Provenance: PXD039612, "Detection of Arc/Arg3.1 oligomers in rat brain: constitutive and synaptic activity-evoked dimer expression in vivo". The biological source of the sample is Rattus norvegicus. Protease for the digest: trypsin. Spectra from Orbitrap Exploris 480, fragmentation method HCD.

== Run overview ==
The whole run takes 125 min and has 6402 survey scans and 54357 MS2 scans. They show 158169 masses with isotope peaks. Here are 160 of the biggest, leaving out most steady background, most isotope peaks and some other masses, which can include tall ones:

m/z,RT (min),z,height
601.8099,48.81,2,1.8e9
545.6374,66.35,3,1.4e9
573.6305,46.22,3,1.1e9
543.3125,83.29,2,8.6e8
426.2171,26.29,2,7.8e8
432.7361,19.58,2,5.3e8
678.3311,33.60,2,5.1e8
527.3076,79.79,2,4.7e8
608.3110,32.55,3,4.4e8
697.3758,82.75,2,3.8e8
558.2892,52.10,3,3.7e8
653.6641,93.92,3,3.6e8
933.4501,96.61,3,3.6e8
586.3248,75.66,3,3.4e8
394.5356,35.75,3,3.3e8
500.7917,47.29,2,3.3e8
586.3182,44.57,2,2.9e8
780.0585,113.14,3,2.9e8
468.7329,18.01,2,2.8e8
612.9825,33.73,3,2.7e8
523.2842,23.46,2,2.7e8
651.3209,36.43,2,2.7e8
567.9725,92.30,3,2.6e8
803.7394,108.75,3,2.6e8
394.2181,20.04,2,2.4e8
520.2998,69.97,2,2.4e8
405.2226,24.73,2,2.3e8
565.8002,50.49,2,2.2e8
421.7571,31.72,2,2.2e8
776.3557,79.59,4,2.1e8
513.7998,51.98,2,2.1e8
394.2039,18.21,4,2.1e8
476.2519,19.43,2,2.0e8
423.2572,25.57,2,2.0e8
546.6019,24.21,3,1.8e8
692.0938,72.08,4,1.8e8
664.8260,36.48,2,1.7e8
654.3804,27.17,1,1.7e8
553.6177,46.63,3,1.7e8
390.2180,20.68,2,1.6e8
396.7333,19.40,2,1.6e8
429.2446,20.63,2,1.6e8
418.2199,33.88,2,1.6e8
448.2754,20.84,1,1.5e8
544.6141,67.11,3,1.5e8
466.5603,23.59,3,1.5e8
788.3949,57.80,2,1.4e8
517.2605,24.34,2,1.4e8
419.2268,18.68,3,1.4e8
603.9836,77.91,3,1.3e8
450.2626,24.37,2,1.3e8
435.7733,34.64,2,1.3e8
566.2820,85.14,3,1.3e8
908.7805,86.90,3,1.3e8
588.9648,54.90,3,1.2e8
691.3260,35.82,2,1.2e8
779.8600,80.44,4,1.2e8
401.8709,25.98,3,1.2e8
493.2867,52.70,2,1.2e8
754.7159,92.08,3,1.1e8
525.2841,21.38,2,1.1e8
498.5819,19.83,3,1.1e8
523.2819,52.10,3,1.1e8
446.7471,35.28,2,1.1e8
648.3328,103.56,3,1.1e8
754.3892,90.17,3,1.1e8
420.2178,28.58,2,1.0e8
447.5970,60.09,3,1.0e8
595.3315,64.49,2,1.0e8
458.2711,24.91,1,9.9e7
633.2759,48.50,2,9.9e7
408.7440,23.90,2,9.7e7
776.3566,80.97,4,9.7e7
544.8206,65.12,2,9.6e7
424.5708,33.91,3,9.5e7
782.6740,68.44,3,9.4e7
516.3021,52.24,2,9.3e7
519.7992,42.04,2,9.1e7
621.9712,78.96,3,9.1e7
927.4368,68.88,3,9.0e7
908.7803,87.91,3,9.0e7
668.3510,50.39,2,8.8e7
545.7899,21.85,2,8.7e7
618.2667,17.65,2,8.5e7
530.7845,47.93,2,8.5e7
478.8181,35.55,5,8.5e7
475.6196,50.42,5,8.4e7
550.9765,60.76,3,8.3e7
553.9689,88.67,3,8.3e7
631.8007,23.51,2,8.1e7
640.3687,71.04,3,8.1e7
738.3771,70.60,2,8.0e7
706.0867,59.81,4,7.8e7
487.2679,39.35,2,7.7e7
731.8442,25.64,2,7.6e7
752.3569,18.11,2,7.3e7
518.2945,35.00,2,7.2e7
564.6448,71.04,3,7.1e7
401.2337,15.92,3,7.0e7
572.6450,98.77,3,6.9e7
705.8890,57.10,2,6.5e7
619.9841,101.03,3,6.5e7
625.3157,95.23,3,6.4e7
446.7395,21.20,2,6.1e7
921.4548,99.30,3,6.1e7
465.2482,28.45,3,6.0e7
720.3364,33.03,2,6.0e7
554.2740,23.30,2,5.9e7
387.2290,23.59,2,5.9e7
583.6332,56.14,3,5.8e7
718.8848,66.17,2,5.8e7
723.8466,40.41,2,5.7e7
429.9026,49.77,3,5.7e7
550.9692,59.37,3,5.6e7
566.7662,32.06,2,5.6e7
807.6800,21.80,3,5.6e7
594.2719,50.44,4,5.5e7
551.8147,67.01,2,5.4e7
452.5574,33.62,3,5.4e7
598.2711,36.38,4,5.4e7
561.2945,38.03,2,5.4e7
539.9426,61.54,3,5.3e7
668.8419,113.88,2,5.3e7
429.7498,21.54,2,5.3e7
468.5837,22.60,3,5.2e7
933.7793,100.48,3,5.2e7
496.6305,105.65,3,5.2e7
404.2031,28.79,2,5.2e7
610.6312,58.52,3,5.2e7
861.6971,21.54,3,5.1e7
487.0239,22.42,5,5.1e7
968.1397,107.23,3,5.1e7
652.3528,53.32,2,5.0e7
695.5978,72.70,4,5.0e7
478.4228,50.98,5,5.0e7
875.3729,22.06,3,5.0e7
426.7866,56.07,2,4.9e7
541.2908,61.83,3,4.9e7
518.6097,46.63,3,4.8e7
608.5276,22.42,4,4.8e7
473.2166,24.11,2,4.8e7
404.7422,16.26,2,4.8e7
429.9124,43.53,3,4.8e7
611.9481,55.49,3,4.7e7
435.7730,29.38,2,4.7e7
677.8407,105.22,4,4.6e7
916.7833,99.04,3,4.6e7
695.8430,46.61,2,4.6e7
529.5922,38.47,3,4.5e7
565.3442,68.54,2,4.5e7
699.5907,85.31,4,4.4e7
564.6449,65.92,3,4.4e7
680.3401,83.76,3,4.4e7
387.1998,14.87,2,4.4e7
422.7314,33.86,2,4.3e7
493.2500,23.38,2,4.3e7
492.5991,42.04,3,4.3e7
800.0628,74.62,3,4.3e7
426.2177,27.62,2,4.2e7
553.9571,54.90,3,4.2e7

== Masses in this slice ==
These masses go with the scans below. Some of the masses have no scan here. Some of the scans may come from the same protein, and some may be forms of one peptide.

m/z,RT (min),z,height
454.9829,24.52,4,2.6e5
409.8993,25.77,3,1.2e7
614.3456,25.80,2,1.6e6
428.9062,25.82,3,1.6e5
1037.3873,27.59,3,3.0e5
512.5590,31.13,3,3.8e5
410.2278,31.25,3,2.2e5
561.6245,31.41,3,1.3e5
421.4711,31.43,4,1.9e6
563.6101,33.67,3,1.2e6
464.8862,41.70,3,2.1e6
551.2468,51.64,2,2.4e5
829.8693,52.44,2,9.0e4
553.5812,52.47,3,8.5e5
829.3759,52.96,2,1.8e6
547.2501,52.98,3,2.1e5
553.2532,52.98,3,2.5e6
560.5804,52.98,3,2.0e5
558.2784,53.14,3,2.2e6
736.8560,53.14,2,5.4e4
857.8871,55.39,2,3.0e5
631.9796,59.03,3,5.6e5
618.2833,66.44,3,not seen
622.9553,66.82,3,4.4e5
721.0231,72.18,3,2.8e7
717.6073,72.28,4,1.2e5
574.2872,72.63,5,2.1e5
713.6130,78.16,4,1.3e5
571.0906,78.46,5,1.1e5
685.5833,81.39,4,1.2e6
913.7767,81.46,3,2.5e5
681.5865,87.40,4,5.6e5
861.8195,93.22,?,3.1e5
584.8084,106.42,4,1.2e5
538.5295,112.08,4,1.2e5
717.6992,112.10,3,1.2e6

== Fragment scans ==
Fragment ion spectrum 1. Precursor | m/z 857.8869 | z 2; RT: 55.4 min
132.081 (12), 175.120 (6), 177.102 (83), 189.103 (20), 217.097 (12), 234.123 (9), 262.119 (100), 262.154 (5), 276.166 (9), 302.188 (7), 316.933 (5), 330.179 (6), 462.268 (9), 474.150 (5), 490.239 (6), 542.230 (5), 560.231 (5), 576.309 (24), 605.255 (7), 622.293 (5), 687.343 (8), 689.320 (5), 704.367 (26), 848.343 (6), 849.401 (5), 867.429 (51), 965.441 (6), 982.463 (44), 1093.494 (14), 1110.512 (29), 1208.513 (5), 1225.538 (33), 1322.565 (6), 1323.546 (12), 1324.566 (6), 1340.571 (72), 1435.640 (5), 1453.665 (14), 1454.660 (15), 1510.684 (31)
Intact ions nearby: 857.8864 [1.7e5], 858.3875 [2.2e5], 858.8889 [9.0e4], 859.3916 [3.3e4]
Interpreted peaks: y1 (175.120) | a1 (177.102) | a2 (234.123) | b2 (262.119) | y2 (276.166) | y4 (462.268) | internal DDQD (474.150) | b4 (490.239) | y5 (576.309) | b5 (605.255) | y6-NH3 (687.343) | y6 (704.367) | b7 (848.343) | y7 (867.429) | y8-NH3 (965.441) | y8 (982.463) | y9-NH3 (1093.494) | y9 (1110.512) | y10-NH3 (1208.513) | y10 (1225.538) | y11-H2O (1322.565) | y11-NH3 (1323.546) | y11 (1340.571) | y12-H2O (1435.640) | y12 (1453.665) | y12 13C (1454.660) | y13 (1510.684)
Possible peptides:
1. [Carbamidomethyl]-FGIDDQDYQNSVTR - 0.85

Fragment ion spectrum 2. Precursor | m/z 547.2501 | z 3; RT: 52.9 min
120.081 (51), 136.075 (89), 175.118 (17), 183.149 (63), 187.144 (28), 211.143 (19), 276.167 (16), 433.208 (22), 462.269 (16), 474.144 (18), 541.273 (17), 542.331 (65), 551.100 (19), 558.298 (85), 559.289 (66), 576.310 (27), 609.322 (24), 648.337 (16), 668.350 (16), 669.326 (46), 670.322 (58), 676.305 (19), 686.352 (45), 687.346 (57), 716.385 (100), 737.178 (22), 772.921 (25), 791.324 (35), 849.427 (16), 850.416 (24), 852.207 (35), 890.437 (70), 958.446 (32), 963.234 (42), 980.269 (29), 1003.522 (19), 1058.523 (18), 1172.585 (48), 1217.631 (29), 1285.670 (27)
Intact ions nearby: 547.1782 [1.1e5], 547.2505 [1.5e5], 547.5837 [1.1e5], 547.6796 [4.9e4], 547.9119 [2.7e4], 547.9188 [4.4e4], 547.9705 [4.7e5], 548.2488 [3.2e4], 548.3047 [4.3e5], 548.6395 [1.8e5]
Interpreted peaks: none
Possible peptides: none found

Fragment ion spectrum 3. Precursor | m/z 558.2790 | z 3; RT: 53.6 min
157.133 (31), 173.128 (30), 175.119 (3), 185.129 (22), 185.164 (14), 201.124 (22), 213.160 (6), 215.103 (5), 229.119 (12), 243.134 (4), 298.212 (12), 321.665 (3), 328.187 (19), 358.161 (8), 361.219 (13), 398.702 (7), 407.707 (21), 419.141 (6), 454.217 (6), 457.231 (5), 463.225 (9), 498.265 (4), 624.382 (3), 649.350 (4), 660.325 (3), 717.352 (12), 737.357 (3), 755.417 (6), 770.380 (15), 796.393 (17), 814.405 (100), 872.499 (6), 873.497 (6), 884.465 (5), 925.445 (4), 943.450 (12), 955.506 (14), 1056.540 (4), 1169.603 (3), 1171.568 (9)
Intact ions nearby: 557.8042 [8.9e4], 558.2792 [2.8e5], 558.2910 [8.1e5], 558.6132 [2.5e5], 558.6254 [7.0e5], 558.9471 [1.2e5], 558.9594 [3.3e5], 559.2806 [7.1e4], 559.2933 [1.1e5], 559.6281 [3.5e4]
Interpreted peaks: a2 (173.128) | b2 (201.124) | y5 (624.382) | y6 (755.417) | y7 (884.465) | y8 (955.506) | y10 (1169.603)
Possible peptides:
1. TVSSEDVAEMHNILK - 0.90

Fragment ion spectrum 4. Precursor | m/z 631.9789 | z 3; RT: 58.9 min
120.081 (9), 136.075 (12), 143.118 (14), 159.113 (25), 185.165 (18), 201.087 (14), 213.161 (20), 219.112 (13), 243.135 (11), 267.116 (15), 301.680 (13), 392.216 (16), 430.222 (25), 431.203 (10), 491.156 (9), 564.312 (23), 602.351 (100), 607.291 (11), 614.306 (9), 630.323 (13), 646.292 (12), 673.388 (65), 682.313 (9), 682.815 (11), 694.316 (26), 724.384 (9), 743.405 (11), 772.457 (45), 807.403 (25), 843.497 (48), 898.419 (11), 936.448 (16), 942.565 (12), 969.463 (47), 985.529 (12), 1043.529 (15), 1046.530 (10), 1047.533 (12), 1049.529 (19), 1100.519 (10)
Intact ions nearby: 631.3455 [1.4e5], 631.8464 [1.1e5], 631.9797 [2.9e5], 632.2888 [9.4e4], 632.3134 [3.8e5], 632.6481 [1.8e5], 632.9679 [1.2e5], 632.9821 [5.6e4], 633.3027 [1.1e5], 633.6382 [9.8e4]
Interpreted peaks: y6++ (301.680) | y4 (392.216) | b4 (491.156) | y6 (602.351) | y7 (673.388) | y8 (772.457) | y9 (843.497) | y10 (942.565)
Possible peptides:
1. [Acetyl]-SSNC[Carbamidomethyl]TSTTAVAVAPLSASK - 0.90
Further peaks fit a co-eluting peptide: LVLELSGEM[Oxidation]VR, 2+, precursor 631.34. Ions: b2 (213.161) | y5 (607.291) | y6 (694.316) | y7 (807.403) | y8 (936.448) | y9 (1049.529)

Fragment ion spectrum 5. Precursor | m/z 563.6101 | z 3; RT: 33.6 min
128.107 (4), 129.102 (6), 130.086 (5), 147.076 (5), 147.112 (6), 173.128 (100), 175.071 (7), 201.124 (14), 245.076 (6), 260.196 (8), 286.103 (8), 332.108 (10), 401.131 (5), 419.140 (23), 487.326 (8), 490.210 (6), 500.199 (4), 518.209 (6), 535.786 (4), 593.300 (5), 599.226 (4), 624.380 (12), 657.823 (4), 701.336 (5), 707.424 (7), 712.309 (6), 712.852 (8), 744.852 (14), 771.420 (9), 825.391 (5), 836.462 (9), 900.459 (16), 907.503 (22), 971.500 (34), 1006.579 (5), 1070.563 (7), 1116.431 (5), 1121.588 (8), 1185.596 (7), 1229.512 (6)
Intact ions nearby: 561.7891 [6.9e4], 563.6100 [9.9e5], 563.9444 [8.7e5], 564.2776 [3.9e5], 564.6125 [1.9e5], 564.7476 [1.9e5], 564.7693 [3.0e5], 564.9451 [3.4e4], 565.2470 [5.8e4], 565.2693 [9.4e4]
Compared with scan 3, this peptide measures about 15.99 Da heavier. Shared peaks include scan 3's b2 and y5. Shifted by that mass: scan 3's y6 to 771.420, y7 to 900.459, y8 to 971.500, y10 to 1185.596.
Interpreted peaks: y1-H2O (129.102) | y1-NH3 (130.086) | internal SS-CO (147.076) | y1 (147.112) | a2 (173.128) | internal SS (175.071) | b2 (201.124) | internal ED (245.076) | y2 (260.196) | internal SED (332.108) | internal SSED (419.140) | y4 (487.326) | y9++ (535.786) | y10++ (593.300) | y5 (624.380) | y11++ (657.823) | y12++ (701.336) | y6-CH4SO (707.424) | y13-CH4SO++ (712.852) | y13++ (744.852) | y6 (771.420) | y7-CH4SO (836.462) | y7 (900.459) | y8-CH4SO (907.503) | y8 (971.500) | y9 (1070.563) | y10-CH4SO (1121.588) | y10 (1185.596)
Possible peptides:
1. TVSSEDVAEM[Oxidation]HNILK - 0.99

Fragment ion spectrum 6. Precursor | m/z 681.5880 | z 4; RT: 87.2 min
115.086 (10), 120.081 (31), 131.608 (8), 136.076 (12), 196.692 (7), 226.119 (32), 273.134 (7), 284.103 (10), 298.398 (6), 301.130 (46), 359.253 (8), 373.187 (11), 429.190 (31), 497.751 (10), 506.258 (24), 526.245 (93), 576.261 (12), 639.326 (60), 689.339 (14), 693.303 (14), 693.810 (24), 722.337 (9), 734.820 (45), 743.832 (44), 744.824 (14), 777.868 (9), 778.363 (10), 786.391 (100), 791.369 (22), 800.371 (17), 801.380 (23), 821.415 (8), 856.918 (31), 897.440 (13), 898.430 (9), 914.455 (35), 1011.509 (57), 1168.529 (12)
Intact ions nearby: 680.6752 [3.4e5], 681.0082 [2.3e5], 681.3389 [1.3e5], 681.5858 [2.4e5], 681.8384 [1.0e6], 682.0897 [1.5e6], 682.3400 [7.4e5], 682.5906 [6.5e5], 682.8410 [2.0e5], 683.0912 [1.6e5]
Interpreted peaks: Imm-F (120.081) | Imm-Y (136.076) | internal PQ (226.119) | a2 (273.134) | b2 (301.130) | internal PQF (373.187) | b3 (429.190) | y8-NH3++ (497.751) | y8++ (506.258) | y4 (526.245) | b4 (576.261) | y5 (639.326) | b5 (689.339) | b11++ (693.303) | b11++ 13C (693.810) | b12-H2O++ (734.820) | b12++ (743.832) | y6 (786.391) | b13-H2O++ (791.369) | b13++ (800.371) | b14++ (856.918) | y7-NH3 (897.440) | y7 (914.455) | y8 (1011.509)
Possible peptides:
1. YHQFIVEC[Carbamidomethyl]HGNTLLPQFLGMYR - 0.99

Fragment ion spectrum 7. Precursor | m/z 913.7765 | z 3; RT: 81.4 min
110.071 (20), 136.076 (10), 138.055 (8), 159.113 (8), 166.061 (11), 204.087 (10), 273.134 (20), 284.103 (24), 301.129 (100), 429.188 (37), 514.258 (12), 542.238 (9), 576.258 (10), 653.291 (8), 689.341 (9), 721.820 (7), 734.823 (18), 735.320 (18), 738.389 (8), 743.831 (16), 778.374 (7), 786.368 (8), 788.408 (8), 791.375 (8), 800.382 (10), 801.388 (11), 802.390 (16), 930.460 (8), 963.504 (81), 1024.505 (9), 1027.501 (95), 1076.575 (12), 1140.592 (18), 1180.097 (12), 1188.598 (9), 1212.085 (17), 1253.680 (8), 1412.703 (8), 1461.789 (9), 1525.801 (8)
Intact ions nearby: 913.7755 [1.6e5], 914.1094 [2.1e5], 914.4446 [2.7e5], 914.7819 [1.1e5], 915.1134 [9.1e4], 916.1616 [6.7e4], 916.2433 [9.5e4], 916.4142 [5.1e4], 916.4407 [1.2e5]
Relative to scan 6, the neutral mass is about 15.98 Da heavier. Recurring here: scan 6's b2, b3, b4, b5, b12++ and b13++. Shifted by that mass, divided by the ion's charge: scan 6's y4 to 542.238, y6 to 802.390, y7 to 930.460, y8 to 1027.501, y8++ to 514.258.
Interpreted peaks: Imm-H (110.071) | Imm-Y (136.076) | a2 (273.134) | b2 (301.129) | b3 (429.188) | y8++ (514.258) | y4 (542.238) | b4 (576.258) | b5 (689.341) | b12-H2O++ (734.823) | b12-NH3++ (735.320) | b12++ (743.831) | b6 (788.408) | b13-H2O++ (791.375) | b13++ (800.382) | y6 (802.390) | y7 (930.460) | y8-CH4SO (963.504) | y8 (1027.501) | y9 (1140.592) | y10 (1253.680) | y13-CH4SO (1461.789) | y13 (1525.801)
Possible peptides:
1. YHQFIVEC[Carbamidomethyl]HGNTLLPQFLGM[Oxidation]YR - 0.99

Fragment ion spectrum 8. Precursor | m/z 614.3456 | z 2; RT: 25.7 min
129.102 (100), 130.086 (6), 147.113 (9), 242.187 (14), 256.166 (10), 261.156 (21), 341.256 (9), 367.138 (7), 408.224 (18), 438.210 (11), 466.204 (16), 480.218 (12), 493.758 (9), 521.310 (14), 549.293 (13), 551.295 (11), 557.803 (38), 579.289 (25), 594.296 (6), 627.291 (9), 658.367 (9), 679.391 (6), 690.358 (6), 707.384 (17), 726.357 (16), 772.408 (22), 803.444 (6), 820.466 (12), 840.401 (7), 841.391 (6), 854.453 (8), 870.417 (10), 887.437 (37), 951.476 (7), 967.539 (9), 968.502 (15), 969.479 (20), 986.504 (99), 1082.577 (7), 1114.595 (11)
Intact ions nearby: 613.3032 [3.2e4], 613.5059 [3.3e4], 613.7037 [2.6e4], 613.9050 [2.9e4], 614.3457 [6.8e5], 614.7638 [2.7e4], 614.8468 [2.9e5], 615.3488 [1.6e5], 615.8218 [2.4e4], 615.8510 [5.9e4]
Interpreted peaks: y1-H2O (129.102) | y1-NH3 (130.086) | y1 (147.113) | b2 (242.187) | y2 (261.156) | b3 (341.256) | internal DNH (367.138) | y3 (408.224) | internal VDNH (466.204) | internal DNHL (480.218) | y8++ (493.758) | y4 (521.310) | y9-NH3++ (549.293) | y9++ (557.803) | y5 (658.367) | a6 (679.391) | b6-NH3 (690.358) | b6 (707.384) | y6 (772.408) | b7-NH3 (803.444) | b7 (820.466) | y7-NH3 (870.417) | y7 (887.437) | b8 (967.539) | y8-H2O (968.502) | y8-NH3 (969.479) | y8 (986.504) | y9 (1114.595)
Possible peptides:
1. IKVDNHLFNK - 0.99

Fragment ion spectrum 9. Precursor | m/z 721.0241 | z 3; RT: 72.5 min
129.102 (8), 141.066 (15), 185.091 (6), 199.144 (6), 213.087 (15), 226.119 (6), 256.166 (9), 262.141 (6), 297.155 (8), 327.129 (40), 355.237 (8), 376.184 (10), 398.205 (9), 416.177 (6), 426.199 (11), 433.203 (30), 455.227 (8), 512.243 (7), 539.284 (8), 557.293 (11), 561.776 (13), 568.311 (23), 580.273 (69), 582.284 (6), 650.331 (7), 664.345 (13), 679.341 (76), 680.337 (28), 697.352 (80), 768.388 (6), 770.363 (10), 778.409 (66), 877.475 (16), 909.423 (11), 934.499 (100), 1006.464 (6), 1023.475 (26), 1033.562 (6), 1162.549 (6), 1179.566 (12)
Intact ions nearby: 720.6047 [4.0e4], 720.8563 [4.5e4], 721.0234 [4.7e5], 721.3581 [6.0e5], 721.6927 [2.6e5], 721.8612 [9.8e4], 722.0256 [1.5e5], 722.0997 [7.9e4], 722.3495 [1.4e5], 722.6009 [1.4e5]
Interpreted peaks: none
Possible peptides: none found

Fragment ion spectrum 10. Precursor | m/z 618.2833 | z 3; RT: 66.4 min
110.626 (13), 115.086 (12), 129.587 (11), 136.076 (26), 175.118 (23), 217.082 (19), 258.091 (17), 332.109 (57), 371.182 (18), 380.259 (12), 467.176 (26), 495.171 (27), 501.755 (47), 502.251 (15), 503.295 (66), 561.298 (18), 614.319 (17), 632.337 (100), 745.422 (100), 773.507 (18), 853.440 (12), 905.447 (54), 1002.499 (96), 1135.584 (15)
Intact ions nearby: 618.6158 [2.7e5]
Interpreted peaks: Imm-Y (136.076) | y1 (175.118) | b2 (217.082) | internal PC[Carbamidomethyl] (258.091) | b3 (332.109) | a4 (467.176) | b4 (495.171) | y8++ (501.755) | y4 (503.295) | y5-H2O (614.319) | y5 (632.337) | y6 (745.422) | y7 (905.447) | y8 (1002.499)
Possible peptides:
1. TDDYLDQPC[Carbamidomethyl]LETINR - 0.99

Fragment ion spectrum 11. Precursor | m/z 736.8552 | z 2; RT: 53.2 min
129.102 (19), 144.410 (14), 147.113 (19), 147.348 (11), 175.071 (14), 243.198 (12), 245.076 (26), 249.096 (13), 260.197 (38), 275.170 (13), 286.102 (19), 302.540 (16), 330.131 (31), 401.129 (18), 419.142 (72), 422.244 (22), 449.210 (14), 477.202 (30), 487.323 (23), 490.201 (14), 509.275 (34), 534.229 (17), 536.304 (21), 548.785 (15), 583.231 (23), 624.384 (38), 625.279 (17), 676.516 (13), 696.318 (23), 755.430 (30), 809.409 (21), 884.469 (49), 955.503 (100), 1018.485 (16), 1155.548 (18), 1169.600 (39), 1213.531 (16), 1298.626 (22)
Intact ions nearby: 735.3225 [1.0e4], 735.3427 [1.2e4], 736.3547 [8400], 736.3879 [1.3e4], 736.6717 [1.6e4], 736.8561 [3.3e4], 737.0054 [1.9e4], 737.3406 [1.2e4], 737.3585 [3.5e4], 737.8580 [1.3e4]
Relative to scan 3, this peptide measures about 200.12 Da lighter. The two peak together, so the shorter may have broken off the longer in the ion source. The peaks in common include scan 3's y5, y6, y7, y8 and y10.
Interpreted peaks: y1-H2O (129.102) | y1 (147.113) | b2 (175.071) | internal ED (245.076) | y2 (260.197) | b3-H2O (286.102) | b4-H2O (401.129) | b4 (419.142) | y4 (487.323) | y5 (624.384) | y6 (755.430) | y7 (884.469) | y8 (955.503) | y10 (1169.600) | b11 (1213.531) | y11 (1298.626)
Possible peptides:
1. SSEDVAEMHNILK - 0.99

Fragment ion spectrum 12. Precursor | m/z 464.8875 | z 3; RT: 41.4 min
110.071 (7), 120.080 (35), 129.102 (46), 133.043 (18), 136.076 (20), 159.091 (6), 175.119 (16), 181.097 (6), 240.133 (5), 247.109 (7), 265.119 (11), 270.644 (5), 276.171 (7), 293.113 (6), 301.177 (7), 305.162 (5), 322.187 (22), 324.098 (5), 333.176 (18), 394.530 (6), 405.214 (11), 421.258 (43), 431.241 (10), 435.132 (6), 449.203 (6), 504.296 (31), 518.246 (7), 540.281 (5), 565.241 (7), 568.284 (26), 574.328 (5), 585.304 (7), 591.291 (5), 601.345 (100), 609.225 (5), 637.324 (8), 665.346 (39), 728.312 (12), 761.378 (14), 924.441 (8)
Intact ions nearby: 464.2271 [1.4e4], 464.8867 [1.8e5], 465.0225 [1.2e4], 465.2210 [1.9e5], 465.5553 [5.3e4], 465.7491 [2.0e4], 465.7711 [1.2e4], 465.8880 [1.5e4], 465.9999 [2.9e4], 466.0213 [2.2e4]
Interpreted peaks: Imm-F (120.080) | Imm-C(cam) (133.043) | Imm-Y (136.076) | y1 (175.119) | internal M[Oxidation]V (247.109) | internal EY-CO (265.119) | b2 (276.171) | internal EY (293.113) | y5-CH4SO++ (301.177) | y2-NH3 (305.162) | y2 (322.187) | y5++ (333.176) | b3 (405.214) | y3 (421.258) | y4-CH4SO (504.296) | a4 (540.281) | b4 (568.284) | y5-CH4SO (601.345) | y5 (665.346) | b5 (728.312) | y6-CH4SO (761.378) | y7-CH4SO (924.441)
Possible peptides:
1. FKEYC[Carbamidomethyl]PM[Oxidation]VFR - 0.98

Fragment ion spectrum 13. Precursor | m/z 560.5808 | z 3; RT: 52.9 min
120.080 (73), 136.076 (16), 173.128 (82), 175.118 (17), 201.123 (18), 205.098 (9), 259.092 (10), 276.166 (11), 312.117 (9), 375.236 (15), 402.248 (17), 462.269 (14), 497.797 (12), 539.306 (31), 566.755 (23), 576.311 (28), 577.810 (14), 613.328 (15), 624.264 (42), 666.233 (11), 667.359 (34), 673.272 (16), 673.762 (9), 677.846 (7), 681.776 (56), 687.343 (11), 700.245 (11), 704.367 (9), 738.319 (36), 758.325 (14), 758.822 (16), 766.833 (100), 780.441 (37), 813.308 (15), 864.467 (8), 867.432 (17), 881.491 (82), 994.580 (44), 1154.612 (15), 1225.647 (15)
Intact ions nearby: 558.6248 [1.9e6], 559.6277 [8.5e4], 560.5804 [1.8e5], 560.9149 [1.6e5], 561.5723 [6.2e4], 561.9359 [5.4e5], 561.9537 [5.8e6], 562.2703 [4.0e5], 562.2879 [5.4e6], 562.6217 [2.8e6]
Against scan 1, this peptide measures about 35.04 Da lighter. Recurring here: that scan's y1, y2, y4, y5, y6 and y7. Moved by the same mass: scan 1's b7 to 813.308.
Interpreted peaks: Imm-F (120.080) | Imm-Y (136.076) | internal VT-CO (173.128) | y1 (175.118) | internal VT (201.123) | b2 (205.098) | y2 (276.166) | y3 (375.236) | y4 (462.269) | y9++ (566.755) | y5 (576.311) | y10++ (624.264) | y11-NH3++ (673.272) | y11++ (681.776) | y6-NH3 (687.343) | y6 (704.367) | y12++ (738.319) | y13-NH3++ (758.325) | y13-NH3++ 13C (758.822) | y13++ (766.833) | b7 (813.308) | y7 (867.432)
Possible peptides:
1. FGIDDQDYQNSVTR + a sodium ion in place of a proton (+21.982 Da) (site open) - 0.90

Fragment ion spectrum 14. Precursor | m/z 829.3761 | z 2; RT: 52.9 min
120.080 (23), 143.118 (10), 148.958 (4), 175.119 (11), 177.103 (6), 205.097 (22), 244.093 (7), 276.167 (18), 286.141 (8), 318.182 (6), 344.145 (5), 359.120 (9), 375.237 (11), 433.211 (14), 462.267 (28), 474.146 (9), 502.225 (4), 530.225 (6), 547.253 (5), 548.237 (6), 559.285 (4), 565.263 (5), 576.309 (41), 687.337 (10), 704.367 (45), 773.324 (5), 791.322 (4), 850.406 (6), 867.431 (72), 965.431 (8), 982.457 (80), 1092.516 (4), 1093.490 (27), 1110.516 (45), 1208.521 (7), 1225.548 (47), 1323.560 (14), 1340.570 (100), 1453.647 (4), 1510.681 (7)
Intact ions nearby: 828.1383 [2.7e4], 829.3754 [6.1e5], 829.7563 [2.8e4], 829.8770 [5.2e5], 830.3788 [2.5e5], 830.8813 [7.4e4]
Against scan 1, this peptide measures about 57.02 Da lighter. Recurring here: scan 1's y6, y7, y8, y9, y10, y11, y12 and y13. Moved by the same mass: that scan's b2 to 205.097, b4 to 433.211, b5 to 548.237, b7 to 791.322.
Interpreted peaks: Imm-F (120.080) | y1 (175.119) | a2 (177.103) | b2 (205.097) | internal DQ (244.093) | y2 (276.167) | internal GID (286.141) | b3 (318.182) | internal IDD (344.145) | internal DDQ (359.120) | y3 (375.237) | b4 (433.211) | y4 (462.267) | internal DDQD (474.146) | b5-H2O (530.225) | y9-NH3++ (547.253) | b5 (548.237) | y5-NH3 (559.285) | y5 (576.309) | y6-NH3 (687.337) | y6 (704.367) | b7 (791.322) | y7-NH3 (850.406) | y7 (867.431) | y8-NH3 (965.431) | y8 (982.457) | y9-H2O (1092.516) | y9-NH3 (1093.490) | y9 (1110.516) | y10-NH3 (1208.521) | y10 (1225.548) | y11-NH3 (1323.560) | y11 (1340.570) | y12 (1453.647) | y13 (1510.681)
Possible peptides:
1. FGIDDQDYQNSVTR - 0.99

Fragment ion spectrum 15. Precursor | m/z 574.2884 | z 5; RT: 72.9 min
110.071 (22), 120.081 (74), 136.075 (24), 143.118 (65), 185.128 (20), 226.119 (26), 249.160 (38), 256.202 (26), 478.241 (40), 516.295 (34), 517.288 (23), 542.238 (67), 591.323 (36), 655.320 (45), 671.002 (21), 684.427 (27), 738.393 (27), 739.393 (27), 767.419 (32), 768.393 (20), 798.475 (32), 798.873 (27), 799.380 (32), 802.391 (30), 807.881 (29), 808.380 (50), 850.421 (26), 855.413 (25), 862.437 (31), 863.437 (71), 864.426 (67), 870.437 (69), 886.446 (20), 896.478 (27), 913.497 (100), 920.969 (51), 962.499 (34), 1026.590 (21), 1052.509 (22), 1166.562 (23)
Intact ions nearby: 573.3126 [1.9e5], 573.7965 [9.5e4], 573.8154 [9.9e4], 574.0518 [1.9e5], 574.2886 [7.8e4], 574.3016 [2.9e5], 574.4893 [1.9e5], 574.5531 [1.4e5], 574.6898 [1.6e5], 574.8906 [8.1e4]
Compared with scan 7, the neutral mass is about 128.10 Da heavier. Shared peaks include scan 7's y4 and y6. Shifted by that mass, divided by the ion's charge: that scan's b12++ to 807.881 (b13++ here), b13++ to 864.426 (b14++ here).
Interpreted peaks: Imm-H (110.071) | Imm-F (120.081) | Imm-Y (136.075) | y4-CH4SO (478.241) | y4 (542.238) | y5-CH4SO (591.323) | y5 (655.320) | y6-CH4SO (738.393) | b13-H2O++ (798.873) | b13-NH3++ (799.380) | y6 (802.391) | b13++ (807.881) | b13++ 13C (808.380) | b14-H2O++ (855.413) | b14++ (864.426) | b15++ (920.969)
Possible peptides:
1. KYHQFIVEC[Carbamidomethyl]HGNTLLPQFLGM[Oxidation]YR - 0.90

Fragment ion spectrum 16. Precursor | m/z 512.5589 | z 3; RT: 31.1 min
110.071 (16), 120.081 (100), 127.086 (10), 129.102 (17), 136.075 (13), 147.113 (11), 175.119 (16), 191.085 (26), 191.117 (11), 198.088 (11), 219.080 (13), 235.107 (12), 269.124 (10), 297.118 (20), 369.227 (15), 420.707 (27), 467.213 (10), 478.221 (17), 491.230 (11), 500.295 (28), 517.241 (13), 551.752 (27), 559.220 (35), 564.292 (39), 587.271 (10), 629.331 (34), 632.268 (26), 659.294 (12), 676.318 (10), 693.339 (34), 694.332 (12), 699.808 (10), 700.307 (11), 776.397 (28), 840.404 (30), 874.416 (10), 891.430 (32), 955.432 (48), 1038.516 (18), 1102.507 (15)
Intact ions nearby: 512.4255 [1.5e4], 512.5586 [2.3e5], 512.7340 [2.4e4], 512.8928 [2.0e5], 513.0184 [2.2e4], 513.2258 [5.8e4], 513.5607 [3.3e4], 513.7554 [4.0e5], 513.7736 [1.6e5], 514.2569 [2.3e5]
Interpreted peaks: Imm-F (120.081) | y1 (175.119) | a2 (191.085) | b2 (219.080) | y6++ (420.707) | y7++ (478.221) | parent-CH4SO+++ (491.230) | y4-CH4SO (500.295) | b6-CH4SO (517.241) | y8++ (551.752) | y4 (564.292) | y9++ (587.271) | b7-CH4SO (632.268) | y11++ (659.294) | y5-NH3 (676.318) | y5 (693.339) | y6 (840.404) | y7-CH4SO (891.430) | y7 (955.432) | y8 (1102.507)
Possible peptides:
1. M[Oxidation]AGSAFDFENM[Oxidation]KR - 0.99

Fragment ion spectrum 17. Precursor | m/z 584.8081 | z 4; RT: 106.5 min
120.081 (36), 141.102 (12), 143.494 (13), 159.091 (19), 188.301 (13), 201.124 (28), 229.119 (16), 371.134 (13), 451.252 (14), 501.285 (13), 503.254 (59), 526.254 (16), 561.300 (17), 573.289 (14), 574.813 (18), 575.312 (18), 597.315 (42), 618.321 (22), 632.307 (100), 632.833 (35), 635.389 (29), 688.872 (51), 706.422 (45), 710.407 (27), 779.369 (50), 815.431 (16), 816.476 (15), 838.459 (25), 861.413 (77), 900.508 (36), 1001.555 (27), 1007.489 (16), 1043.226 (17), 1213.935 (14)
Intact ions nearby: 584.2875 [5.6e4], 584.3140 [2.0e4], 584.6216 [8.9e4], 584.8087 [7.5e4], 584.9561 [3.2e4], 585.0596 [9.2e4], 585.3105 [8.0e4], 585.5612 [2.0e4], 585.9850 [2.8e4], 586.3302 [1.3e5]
Interpreted peaks: Imm-F (120.081) | y9++ (501.285) | b4 (561.300) | y10++ (574.813) | y10++ 13C (575.312) | b5 (618.321) | y5 (635.389) | y12++ (688.872) | y6 (706.422) | b7 (861.413) | y8 (900.508) | y9 (1001.555)
Possible peptides:
1. K[Carbamidomethyl]FDLGQDVIDFTGHALALYR - 0.15
2. [Carbamidomethyl]-KFDLGQDVIDFTGHALALYR - 0.10
3. KFD[Carbamidomethyl]LGQDVIDFTGHALALYR - 0.05

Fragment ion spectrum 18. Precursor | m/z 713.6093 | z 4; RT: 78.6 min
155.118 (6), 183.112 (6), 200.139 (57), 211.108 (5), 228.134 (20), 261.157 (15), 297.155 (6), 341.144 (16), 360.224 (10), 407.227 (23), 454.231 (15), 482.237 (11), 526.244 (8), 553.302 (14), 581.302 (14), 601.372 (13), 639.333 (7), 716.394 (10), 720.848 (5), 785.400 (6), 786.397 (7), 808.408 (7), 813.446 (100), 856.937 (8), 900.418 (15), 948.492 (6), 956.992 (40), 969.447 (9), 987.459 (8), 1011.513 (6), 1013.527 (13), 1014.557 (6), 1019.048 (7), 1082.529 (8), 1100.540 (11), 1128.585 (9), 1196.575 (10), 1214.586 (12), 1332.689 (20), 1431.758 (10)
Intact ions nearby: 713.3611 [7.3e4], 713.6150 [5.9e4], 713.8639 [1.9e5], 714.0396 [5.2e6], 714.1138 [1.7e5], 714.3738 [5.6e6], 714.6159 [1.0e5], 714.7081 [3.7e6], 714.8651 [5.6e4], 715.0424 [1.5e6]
Compared with scan 15, the neutral mass is about 16.00 Da lighter. Moved by the same mass: scan 15's y4 to 526.244, y5 to 639.333, y6 to 786.397.
Interpreted peaks: y4 (526.244) | y5 (639.333) | y6 (786.397) | y20+++ (808.408) | y8 (1011.513)
Possible peptides:
1. KYHQFIVEC[Carbamidomethyl]HGNTLLPQFLGMYR - 0.60
Further peaks fit a co-eluting peptide: NLSLSGHVGFDSLPDQLVNK, 3+, precursor 714.04. Ions: b2 (228.134) | y2 (261.157) | y3 (360.224) | y5 (601.372) | y6 (716.394) | y7 (813.446) | b12 (1214.586) | y12 (1332.689) | y13 (1431.758)

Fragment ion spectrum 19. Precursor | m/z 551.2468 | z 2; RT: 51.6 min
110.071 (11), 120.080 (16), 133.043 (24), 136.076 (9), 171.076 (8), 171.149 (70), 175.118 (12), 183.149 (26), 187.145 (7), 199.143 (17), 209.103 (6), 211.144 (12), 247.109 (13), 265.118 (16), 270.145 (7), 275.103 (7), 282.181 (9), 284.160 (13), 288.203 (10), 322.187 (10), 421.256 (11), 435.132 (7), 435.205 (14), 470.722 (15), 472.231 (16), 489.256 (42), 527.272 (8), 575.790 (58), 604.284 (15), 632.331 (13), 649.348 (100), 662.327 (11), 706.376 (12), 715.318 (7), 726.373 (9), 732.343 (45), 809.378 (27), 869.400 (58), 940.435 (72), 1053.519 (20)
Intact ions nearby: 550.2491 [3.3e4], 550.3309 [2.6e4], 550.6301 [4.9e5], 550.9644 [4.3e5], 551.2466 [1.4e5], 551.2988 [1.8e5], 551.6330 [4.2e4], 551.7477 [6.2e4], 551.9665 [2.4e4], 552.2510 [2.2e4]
Compared with scan 12, this peptide measures about 291.16 Da lighter. The peaks in common include that scan's y1, y2 and y3.
Interpreted peaks: Imm-F (120.080) | Imm-C(cam) (133.043) | Imm-Y (136.076) | y1 (175.118) | a2 (265.118) | b2-H2O (275.103) | y2 (322.187) | y3 (421.256) | b3-H2O (435.132) | y5 (649.348) | y6 (809.378)
Possible peptides:
1. EYC[Carbamidomethyl]PMVFR - 0.98

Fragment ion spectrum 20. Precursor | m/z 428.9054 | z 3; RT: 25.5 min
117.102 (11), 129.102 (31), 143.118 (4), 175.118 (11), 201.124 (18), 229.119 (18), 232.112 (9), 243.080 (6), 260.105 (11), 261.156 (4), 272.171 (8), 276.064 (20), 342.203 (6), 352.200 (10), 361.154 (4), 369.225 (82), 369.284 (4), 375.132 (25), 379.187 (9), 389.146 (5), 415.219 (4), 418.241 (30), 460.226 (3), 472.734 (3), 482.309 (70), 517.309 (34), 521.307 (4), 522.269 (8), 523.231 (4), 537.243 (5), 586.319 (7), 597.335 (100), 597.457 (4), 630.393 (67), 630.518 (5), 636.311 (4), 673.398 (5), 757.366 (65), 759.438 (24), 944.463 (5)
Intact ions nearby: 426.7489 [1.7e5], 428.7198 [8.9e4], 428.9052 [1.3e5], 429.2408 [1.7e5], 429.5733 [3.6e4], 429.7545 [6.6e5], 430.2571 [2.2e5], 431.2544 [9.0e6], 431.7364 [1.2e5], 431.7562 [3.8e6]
Interpreted peaks: y1-H2O (129.102) | y2 (261.156) | y6++ (415.219) | y7++ (472.734) | y4 (521.307) | y8++ (522.269) | y9++ (586.319) | y7 (944.463)
Possible peptides:
1. IKVDNH[Carbamidomethyl]LFNK - 0.35

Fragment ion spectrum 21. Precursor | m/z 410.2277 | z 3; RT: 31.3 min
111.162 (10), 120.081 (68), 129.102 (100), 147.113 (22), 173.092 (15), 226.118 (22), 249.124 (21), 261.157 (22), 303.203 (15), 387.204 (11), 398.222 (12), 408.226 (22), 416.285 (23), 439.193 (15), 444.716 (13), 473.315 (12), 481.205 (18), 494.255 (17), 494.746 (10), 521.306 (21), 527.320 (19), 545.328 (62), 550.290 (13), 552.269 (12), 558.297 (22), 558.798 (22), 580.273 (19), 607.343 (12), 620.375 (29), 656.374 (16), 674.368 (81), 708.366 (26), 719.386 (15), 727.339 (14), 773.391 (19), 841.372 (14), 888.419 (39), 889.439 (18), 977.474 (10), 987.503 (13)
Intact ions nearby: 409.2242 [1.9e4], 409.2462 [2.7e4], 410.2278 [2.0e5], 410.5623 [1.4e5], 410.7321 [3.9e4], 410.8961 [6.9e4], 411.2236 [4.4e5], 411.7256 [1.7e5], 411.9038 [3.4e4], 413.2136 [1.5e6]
Compared with scan 8, the neutral mass is about 0.98 Da heavier. Recurring here: scan 8's y1, y2, y3 and y4. Shifted by that mass, divided by the ion's charge: scan 8's b6 to 708.366, y6 to 773.391, y7 to 888.419, y8 to 987.503, y8++ to 494.255.
Interpreted peaks: Imm-F (120.081) | y1-H2O (129.102) | y1 (147.113) | y2 (261.157) | y6++ (387.204) | internal HLF (398.222) | y3 (408.226) | y7++ (444.716) | internal DN[Deamidated]HL (481.205) | y8++ (494.255) | y4 (521.306) | y9++ (558.297) | y9++ 13C (558.798) | b6 (708.366) | y6 (773.391) | y7 (888.419) | y8 (987.503)
Possible peptides:
1. IKVDN[Deamidated]HLFNK - 0.98

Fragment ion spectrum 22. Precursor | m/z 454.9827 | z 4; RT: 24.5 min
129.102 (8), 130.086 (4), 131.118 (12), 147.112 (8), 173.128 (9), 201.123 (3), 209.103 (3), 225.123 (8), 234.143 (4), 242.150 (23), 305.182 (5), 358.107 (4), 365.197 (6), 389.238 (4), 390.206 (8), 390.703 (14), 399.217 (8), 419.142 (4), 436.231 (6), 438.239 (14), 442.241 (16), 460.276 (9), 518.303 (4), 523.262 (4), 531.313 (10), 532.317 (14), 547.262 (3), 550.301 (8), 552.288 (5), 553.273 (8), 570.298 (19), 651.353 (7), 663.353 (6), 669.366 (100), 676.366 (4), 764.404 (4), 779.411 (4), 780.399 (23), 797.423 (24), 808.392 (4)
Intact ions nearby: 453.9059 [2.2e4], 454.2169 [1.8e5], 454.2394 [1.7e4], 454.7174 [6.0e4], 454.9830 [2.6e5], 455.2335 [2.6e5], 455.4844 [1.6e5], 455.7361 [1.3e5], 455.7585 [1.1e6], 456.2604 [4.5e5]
Interpreted peaks: y1-H2O (129.102) | y1-NH3 (130.086) | y1 (147.112) | a2 (173.128) | b2 (201.123) | y9-CH4SO++ (518.303) | y9++ (550.301)
Possible peptides:
1. TVSSEDVAEM[Oxidation]HNILKK - 0.60

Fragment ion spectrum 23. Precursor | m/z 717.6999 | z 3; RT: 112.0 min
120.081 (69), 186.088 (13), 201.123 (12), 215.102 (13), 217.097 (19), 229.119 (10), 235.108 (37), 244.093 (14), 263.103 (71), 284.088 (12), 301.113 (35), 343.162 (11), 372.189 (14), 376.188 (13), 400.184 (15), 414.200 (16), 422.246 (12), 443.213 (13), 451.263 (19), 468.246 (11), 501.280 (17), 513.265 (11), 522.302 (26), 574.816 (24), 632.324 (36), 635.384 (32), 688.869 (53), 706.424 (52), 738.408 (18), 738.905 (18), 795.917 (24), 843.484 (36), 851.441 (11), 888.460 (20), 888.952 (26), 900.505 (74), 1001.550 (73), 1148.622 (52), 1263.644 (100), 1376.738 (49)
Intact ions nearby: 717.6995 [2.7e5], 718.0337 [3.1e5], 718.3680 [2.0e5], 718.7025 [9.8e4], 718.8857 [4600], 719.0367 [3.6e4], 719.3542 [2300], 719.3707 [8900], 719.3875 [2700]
Interpreted peaks: Imm-F (120.081) | internal GQ (186.088) | internal DL-CO (201.123) | internal DV (215.102) | internal DL (229.119) | a2 (235.108) | internal QD (244.093) | b2 (263.103) | internal GQD (301.113) | internal QDV (343.162) | b3 (376.188) | internal GQDV (400.184) | internal DLGQ (414.200) | y7++ (422.246) | internal DVID (443.213) | y3 (451.263) | y9++ (501.280) | y4 (522.302) | y10++ (574.816) | y11++ (632.324) | y5 (635.384) | y12++ (688.869) | y6 (706.424) | y13++ (738.408) | y13++ 13C (738.905) | y14++ (795.917) | y7 (843.484) | y15-NH3++ (851.441) | y8 (900.505) | y9 (1001.550) | y10 (1148.622) | y11 (1263.644) | y12 (1376.738)
Possible peptides:
1. FDLGQDVIDFTGHALALYR - 0.99

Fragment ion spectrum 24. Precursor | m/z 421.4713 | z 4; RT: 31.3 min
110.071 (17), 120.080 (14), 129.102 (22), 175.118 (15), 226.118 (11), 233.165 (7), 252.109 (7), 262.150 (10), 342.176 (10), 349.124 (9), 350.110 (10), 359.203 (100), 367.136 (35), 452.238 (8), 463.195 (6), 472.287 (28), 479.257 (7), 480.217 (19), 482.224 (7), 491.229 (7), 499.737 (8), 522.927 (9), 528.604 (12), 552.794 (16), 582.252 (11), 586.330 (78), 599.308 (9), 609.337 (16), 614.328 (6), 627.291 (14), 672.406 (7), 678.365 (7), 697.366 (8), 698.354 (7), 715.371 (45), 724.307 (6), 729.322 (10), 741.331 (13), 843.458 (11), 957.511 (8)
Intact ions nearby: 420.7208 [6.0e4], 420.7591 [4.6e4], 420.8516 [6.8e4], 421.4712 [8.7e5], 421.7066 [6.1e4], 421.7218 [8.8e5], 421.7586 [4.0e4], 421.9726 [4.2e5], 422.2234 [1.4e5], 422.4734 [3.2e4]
Interpreted peaks: Imm-H (110.071) | Imm-F (120.080) | y1 (175.118) | internal NH (252.109) | y2 (262.150) | y3-NH3 (342.176) | y3 (359.203) | internal DNH (367.136) | y4 (472.287) | y8++ (479.257) | internal DNHL (480.217) | y13+++ (528.604) | y9++ (552.794) | y5 (586.330) | y10++ (609.337) | y6-H2O (697.366) | y6-NH3 (698.354) | y6 (715.371) | y7 (843.458) | y8 (957.511)
Possible peptides:
1. VDNHLFNKENLPSR - 0.99

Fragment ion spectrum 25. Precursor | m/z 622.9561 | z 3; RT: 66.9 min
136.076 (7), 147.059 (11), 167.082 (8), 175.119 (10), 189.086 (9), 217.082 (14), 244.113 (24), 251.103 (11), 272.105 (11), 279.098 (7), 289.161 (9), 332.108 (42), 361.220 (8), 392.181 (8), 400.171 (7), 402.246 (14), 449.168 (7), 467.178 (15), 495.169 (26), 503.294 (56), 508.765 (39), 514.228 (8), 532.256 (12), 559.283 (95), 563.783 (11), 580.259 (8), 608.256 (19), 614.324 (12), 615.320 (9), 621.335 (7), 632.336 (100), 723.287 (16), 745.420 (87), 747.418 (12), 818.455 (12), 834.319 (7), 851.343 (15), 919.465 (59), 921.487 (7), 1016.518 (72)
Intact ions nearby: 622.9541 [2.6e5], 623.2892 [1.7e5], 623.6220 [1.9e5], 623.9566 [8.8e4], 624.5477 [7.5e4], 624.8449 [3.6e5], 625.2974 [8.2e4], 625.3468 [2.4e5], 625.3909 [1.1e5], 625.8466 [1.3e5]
Compared with scan 10, this peptide measures about 14.02 Da heavier. Shared peaks include scan 10's b2, b3, b4, y1, y4, y5 and y6. Moved by the same mass, divided by the ion's charge: scan 10's y7 to 919.465, y8 to 1016.518, y8++ to 508.765.
Interpreted peaks: Imm-Y (136.076) | y1 (175.119) | a2 (189.086) | b2 (217.082) | internal PC[Propionamide]-CO (244.113) | internal DY-CO (251.103) | internal PC[Propionamide] (272.105) | internal DY (279.098) | y2 (289.161) | b3 (332.108) | internal DYL (392.181) | y3 (402.246) | a4 (467.178) | b4 (495.169) | y4 (503.294) | y8++ (508.765) | y9-H2O++ (563.783) | a5 (580.259) | b5 (608.256) | y5-H2O (614.324) | y5 (632.336) | b6 (723.287) | y6 (745.420) | b7-NH3 (834.319) | b7 (851.343) | y7 (919.465) | y8 (1016.518)
Possible peptides:
1. TDDYLDQPC[Propionamide]LETINR - 0.90

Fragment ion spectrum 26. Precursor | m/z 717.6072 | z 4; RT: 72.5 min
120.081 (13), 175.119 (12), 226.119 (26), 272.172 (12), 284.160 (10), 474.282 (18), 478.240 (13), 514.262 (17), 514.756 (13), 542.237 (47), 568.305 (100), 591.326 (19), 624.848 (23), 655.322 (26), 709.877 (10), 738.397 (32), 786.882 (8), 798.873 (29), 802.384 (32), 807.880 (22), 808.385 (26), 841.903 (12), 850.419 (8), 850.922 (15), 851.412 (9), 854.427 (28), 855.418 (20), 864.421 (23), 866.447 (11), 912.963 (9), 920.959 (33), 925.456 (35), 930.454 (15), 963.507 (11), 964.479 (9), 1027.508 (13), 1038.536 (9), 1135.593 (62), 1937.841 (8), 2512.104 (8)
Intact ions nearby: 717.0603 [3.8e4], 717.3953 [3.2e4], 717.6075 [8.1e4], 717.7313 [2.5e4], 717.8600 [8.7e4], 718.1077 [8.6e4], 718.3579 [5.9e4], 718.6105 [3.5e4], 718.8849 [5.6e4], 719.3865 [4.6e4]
Same neutral mass as scan 15, at another charge and at about the same time. Shared peaks include that scan's b13++, b14++, b15++, y4, y5 and y6.
Interpreted peaks: Imm-F (120.081) | y1 (175.119) | y4-CH4SO (478.240) | y8++ (514.262) | b8-NH3++ (514.756) | y4 (542.237) | y5-CH4SO (591.326) | y5 (655.322) | y6-CH4SO (738.397) | b13-H2O++ (798.873) | y6 (802.384) | b13++ (807.880) | b13++ 13C (808.385) | b14-H2O++ (855.418) | b14++ (864.421) | y7-CH4SO (866.447) | b15++ (920.959) | y7 (930.454) | y8-CH4SO (963.507) | y8 (1027.508)
Possible peptides:
1. KYHQFIVEC[Carbamidomethyl]HGNTLLPQFLGM[Oxidation]YR - 0.90

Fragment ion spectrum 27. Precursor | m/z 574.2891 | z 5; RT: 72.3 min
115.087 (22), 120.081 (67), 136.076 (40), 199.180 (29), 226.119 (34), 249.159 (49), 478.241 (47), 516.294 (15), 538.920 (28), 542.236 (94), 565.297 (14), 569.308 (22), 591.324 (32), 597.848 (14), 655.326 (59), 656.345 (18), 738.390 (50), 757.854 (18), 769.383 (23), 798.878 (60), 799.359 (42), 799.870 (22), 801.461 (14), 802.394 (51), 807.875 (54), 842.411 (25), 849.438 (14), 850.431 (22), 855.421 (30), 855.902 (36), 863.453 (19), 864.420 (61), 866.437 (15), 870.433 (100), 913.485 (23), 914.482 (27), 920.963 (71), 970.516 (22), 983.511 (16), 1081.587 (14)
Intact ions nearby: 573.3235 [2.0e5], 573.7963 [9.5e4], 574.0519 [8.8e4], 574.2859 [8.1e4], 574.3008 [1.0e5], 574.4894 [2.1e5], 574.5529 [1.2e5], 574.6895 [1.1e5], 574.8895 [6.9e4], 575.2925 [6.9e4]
The same precursor as scan 15. Shared peaks include scan 15's b13++, b14++, b15++, y4, y5 and y6.
Interpreted peaks: Imm-F (120.081) | Imm-Y (136.076) | internal PQ (226.119) | y4-CH4SO (478.241) | b13+++ (538.920) | y4 (542.236) | y5-CH4SO (591.324) | y5 (655.326) | y6-CH4SO (738.390) | b13-H2O++ (798.878) | b13-NH3++ (799.359) | y6 (802.394) | b13++ (807.875) | b14-H2O++ (855.421) | b14-NH3++ (855.902) | b14++ (864.420) | b15++ (920.963)
Possible peptides:
1. KYHQFIVEC[Carbamidomethyl]HGNTLLPQFLGM[Oxidation]YR - 0.90

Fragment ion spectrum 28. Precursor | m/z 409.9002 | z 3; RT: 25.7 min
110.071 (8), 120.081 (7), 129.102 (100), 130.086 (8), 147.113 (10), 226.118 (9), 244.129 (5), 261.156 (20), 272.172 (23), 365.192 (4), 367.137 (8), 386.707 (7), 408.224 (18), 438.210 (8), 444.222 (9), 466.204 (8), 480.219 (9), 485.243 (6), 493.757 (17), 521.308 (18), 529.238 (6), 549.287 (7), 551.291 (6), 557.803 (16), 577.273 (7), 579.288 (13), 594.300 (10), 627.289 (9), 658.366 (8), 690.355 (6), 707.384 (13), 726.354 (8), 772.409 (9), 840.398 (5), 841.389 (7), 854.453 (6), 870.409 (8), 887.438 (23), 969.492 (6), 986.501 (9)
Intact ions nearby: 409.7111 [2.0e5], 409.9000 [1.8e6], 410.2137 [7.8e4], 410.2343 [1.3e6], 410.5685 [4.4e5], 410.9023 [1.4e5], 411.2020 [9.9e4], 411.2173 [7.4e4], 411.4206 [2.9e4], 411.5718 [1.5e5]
The same neutral mass as scan 8, in a different charge state and at about the same time. Shared peaks include that scan's y3, y4, y5, y6, y7, y8, y8++ and y9++.
Interpreted peaks: Imm-H (110.071) | Imm-F (120.081) | y1-H2O (129.102) | y1-NH3 (130.086) | y1 (147.113) | y2-NH3 (244.129) | y2 (261.156) | internal NHL (365.192) | internal DNH (367.137) | y6++ (386.707) | y3 (408.224) | y7++ (444.222) | internal VDNH (466.204) | internal DNHL (480.219) | y8-NH3++ (485.243) | y8++ (493.757) | y4 (521.308) | y9-NH3++ (549.287) | y9++ (557.803) | y5 (658.366) | b6-NH3 (690.355) | b6 (707.384) | y6 (772.409) | y7-NH3 (870.409) | y7 (887.438) | y8 (986.501)
Possible peptides:
1. IKVDNHLFNK - 0.99

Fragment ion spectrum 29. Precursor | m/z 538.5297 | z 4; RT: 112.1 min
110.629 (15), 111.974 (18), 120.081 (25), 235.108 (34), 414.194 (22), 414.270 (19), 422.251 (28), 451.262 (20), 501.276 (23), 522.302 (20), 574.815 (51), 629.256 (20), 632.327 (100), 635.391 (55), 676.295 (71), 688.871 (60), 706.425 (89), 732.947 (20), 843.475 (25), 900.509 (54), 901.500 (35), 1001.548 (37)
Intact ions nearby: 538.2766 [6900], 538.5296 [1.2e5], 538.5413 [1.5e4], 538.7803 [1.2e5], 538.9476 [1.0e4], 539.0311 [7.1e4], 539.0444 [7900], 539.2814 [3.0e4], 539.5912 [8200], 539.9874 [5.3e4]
The same neutral mass as scan 23, at another charge and at about the same time. Shared peaks include that scan's y7, y7++, y8, y9, y9++, y10++, y11++ and y12++.
Interpreted peaks: Imm-F (120.081) | a2 (235.108) | y7++ (422.251) | y3 (451.262) | y9++ (501.276) | y4 (522.302) | y10++ (574.815) | y11++ (632.327) | y5 (635.391) | b6 (676.295) | y12++ (688.871) | y6 (706.425) | y7 (843.475) | y8 (900.509) | y9 (1001.548)
Possible peptides:
1. FDLGQDVIDFTGHALALYR - 0.99

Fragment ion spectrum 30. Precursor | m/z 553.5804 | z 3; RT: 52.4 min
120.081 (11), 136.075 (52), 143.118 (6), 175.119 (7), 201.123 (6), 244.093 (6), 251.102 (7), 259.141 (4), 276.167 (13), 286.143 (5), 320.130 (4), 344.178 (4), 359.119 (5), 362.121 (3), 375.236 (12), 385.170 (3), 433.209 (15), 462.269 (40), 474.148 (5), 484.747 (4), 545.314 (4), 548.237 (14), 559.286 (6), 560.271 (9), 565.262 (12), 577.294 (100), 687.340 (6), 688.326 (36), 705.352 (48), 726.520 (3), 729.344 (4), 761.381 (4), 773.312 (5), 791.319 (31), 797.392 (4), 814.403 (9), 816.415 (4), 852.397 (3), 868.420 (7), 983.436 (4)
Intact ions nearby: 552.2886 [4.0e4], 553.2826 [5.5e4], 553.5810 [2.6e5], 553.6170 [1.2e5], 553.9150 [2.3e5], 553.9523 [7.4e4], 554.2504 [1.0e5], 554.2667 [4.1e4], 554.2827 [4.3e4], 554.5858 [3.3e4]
Compared with scan 14, this peptide measures about 0.98 Da heavier. The peaks in common include that scan's b4, b5, b7, y1, y2, y3 and y4. Moved by the same mass: scan 14's y5 to 577.294, y6 to 705.352, y7 to 868.420, y8 to 983.436.
Interpreted peaks: Imm-F (120.081) | Imm-Y (136.075) | y1 (175.119) | internal VT (201.123) | internal DQ (244.093) | y2-NH3 (259.141) | y2 (276.167) | y6-H2O++ (344.178) | internal DDQ (359.119) | y3 (375.236) | b4 (433.209) | y4 (462.269) | internal DDQD (474.148) | b5 (548.237) | y5-H2O (559.286) | y5-NH3 (560.271) | y5 (577.294) | y6-H2O (687.340) | y6-NH3 (688.326) | y6 (705.352) | b7-H2O (773.312) | b7 (791.319) | y7 (868.420) | y8 (983.436)
Possible peptides:
1. FGIDDQDYQN[Deamidated]SVTR - 0.99

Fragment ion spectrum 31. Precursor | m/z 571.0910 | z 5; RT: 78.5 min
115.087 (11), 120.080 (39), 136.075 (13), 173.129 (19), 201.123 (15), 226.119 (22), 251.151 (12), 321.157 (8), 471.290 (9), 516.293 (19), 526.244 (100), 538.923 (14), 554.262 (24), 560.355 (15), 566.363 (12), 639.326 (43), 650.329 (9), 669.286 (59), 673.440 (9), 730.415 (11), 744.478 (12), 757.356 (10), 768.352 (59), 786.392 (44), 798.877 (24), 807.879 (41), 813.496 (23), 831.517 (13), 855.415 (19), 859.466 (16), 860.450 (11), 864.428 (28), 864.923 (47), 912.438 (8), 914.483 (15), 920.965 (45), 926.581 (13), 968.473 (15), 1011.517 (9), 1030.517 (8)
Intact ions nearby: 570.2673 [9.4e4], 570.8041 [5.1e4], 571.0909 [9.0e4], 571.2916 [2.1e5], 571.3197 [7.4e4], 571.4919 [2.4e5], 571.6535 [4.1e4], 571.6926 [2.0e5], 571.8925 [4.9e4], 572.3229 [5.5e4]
Against scan 26, this peptide measures about 15.98 Da lighter. The peaks in common include that scan's b13++, b14++ and b15++. Moved by the same mass: that scan's y4 to 526.244, y5 to 639.326, y6 to 786.392, y8 to 1011.517.
Interpreted peaks: Imm-F (120.080) | Imm-Y (136.075) | internal PQ (226.119) | y2-NH3 (321.157) | y4 (526.244) | b13+++ (538.923) | y5 (639.326) | b12++ (757.356) | y6 (786.392) | b13-H2O++ (798.877) | b13++ (807.879) | b14-H2O++ (855.415) | b14++ (864.428) | b14++ 13C (864.923) | b15-NH3++ (912.438) | b15++ (920.965) | y16++ (968.473) | y8 (1011.517)
Possible peptides:
1. KYHQFIVEC[Carbamidomethyl]HGNTLLPQFLGMYR - 0.90
Further peaks fit a co-eluting peptide: LHPVILASIVDSYER, 3+, precursor 571.32. Ions: b2 (251.151) | y4 (554.262) | b5 (560.355) | y5 (669.286) | b6 (673.440) | b7 (744.478) | y6 (768.352) | b8 (831.517)

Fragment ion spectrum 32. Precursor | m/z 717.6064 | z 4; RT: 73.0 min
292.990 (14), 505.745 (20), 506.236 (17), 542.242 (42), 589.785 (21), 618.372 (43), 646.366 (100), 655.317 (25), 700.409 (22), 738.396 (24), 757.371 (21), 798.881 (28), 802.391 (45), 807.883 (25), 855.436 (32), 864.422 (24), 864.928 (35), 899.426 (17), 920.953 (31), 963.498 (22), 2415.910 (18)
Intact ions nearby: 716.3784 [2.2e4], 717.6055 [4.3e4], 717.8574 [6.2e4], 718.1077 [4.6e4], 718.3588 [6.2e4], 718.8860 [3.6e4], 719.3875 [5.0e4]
The same precursor as scan 26. Recurring here: that scan's b13++, b14++, b15++, y4, y5 and y6.
Interpreted peaks: y8-NH3++ (505.745) | y4 (542.242) | y5 (655.317) | y6-CH4SO (738.396) | b13-H2O++ (798.881) | y6 (802.391) | b13++ (807.883) | b14++ (864.422) | b14++ 13C (864.928) | b15++ (920.953)
Possible peptides:
1. KYHQFIVEC[Carbamidomethyl]HGNTLLPQFLGM[Oxidation]YR - 0.90

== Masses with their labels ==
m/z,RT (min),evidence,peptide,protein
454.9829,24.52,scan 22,TVSSEDVAEM[Oxidation]HNILKK (uncertain),"Pip4k2b, if the peptide is right"
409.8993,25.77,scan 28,IKVDNHLFNK,Pip4k2b (or a close relative)
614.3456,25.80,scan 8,IKVDNHLFNK,Pip4k2b (or a close relative)
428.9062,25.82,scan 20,IKVDNH[Carbamidomethyl]LFNK (only a guess),"Pip4k2b (or a close relative), if the peptide is right"
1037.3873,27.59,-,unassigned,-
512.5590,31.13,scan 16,M[Oxidation]AGSAFDFENM[Oxidation]KR,Gdi1
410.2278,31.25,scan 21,IKVDN[Deamidated]HLFNK,Pip4k2b (or a close relative)
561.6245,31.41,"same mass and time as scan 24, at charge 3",VDNHLFNKENLPSR,Pip4k2b
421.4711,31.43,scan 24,VDNHLFNKENLPSR,Pip4k2b
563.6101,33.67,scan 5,TVSSEDVAEM[Oxidation]HNILK,Pip4k2b
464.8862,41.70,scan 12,FKEYC[Carbamidomethyl]PM[Oxidation]VFR,Pip4k2b (or a close relative)
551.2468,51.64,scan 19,EYC[Carbamidomethyl]PMVFR,Pip4k2b (or a close relative)
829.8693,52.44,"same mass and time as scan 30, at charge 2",FGIDDQDYQN[Deamidated]SVTR,Pip4k2b
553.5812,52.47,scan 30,FGIDDQDYQN[Deamidated]SVTR,Pip4k2b
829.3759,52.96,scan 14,FGIDDQDYQNSVTR,Pip4k2b
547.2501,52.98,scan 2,unassigned,-
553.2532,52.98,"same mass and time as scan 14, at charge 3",FGIDDQDYQNSVTR,Pip4k2b
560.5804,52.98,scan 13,"FGIDDQDYQNSVTR and a sodium ion in place of a proton (+21.982 Da), position not fixed by the fragments",Pip4k2b
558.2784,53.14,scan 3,TVSSEDVAEMHNILK,Pip4k2b
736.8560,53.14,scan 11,SSEDVAEMHNILK,Pip4k2b
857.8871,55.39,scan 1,[Carbamidomethyl]-FGIDDQDYQNSVTR,Pip4k2b
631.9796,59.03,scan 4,[Acetyl]-SSNC[Carbamidomethyl]TSTTAVAVAPLSASK,Pip4k2b
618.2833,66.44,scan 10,TDDYLDQPC[Carbamidomethyl]LETINR,Gdi1
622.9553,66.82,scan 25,TDDYLDQPC[Propionamide]LETINR,Gdi1
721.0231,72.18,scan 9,unassigned,-
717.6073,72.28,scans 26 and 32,KYHQFIVEC[Carbamidomethyl]HGNTLLPQFLGM[Oxidation]YR,Pip4k2b
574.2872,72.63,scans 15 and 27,KYHQFIVEC[Carbamidomethyl]HGNTLLPQFLGM[Oxidation]YR,Pip4k2b
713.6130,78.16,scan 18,KYHQFIVEC[Carbamidomethyl]HGNTLLPQFLGMYR (uncertain),"Pip4k2b, if the peptide is right"
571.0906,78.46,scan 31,KYHQFIVEC[Carbamidomethyl]HGNTLLPQFLGMYR,Pip4k2b
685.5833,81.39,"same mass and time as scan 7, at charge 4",YHQFIVEC[Carbamidomethyl]HGNTLLPQFLGM[Oxidation]YR,Pip4k2b
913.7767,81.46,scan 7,YHQFIVEC[Carbamidomethyl]HGNTLLPQFLGM[Oxidation]YR,Pip4k2b
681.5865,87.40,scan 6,YHQFIVEC[Carbamidomethyl]HGNTLLPQFLGMYR,Pip4k2b
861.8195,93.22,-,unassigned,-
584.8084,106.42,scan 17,K[Carbamidomethyl]FDLGQDVIDFTGHALALYR (only a guess),"Gdi1, if the peptide is right"
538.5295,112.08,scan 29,FDLGQDVIDFTGHALALYR,Gdi1
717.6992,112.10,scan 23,FDLGQDVIDFTGHALALYR,Gdi1

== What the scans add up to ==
- Scans 1, 3, 4, 5, 6, 7, 8, 11, 12, 13, 14, 15, 19, 21, 24, 26, 27, 28, 30, 31 and 32: 10 peptides of Phosphatidylinositol 5-phosphate 4-kinase type-2 beta (Pip4k2b, O88377). These scans cover residues 2-20, 77-92, 95-104, 110-123 and 151-188 of its 416 residues. 3 of the peptides could also come from a close relative. Scans 18, 20 and 22 may belong here too.
- Scans 10, 16, 23, 25 and 29: 3 peptides of Rab GDP dissociation inhibitor alpha (Gdi1, P50398). These scans cover residues 175-208 and 424-436 of its 447 residues. Scan 17 may belong here too.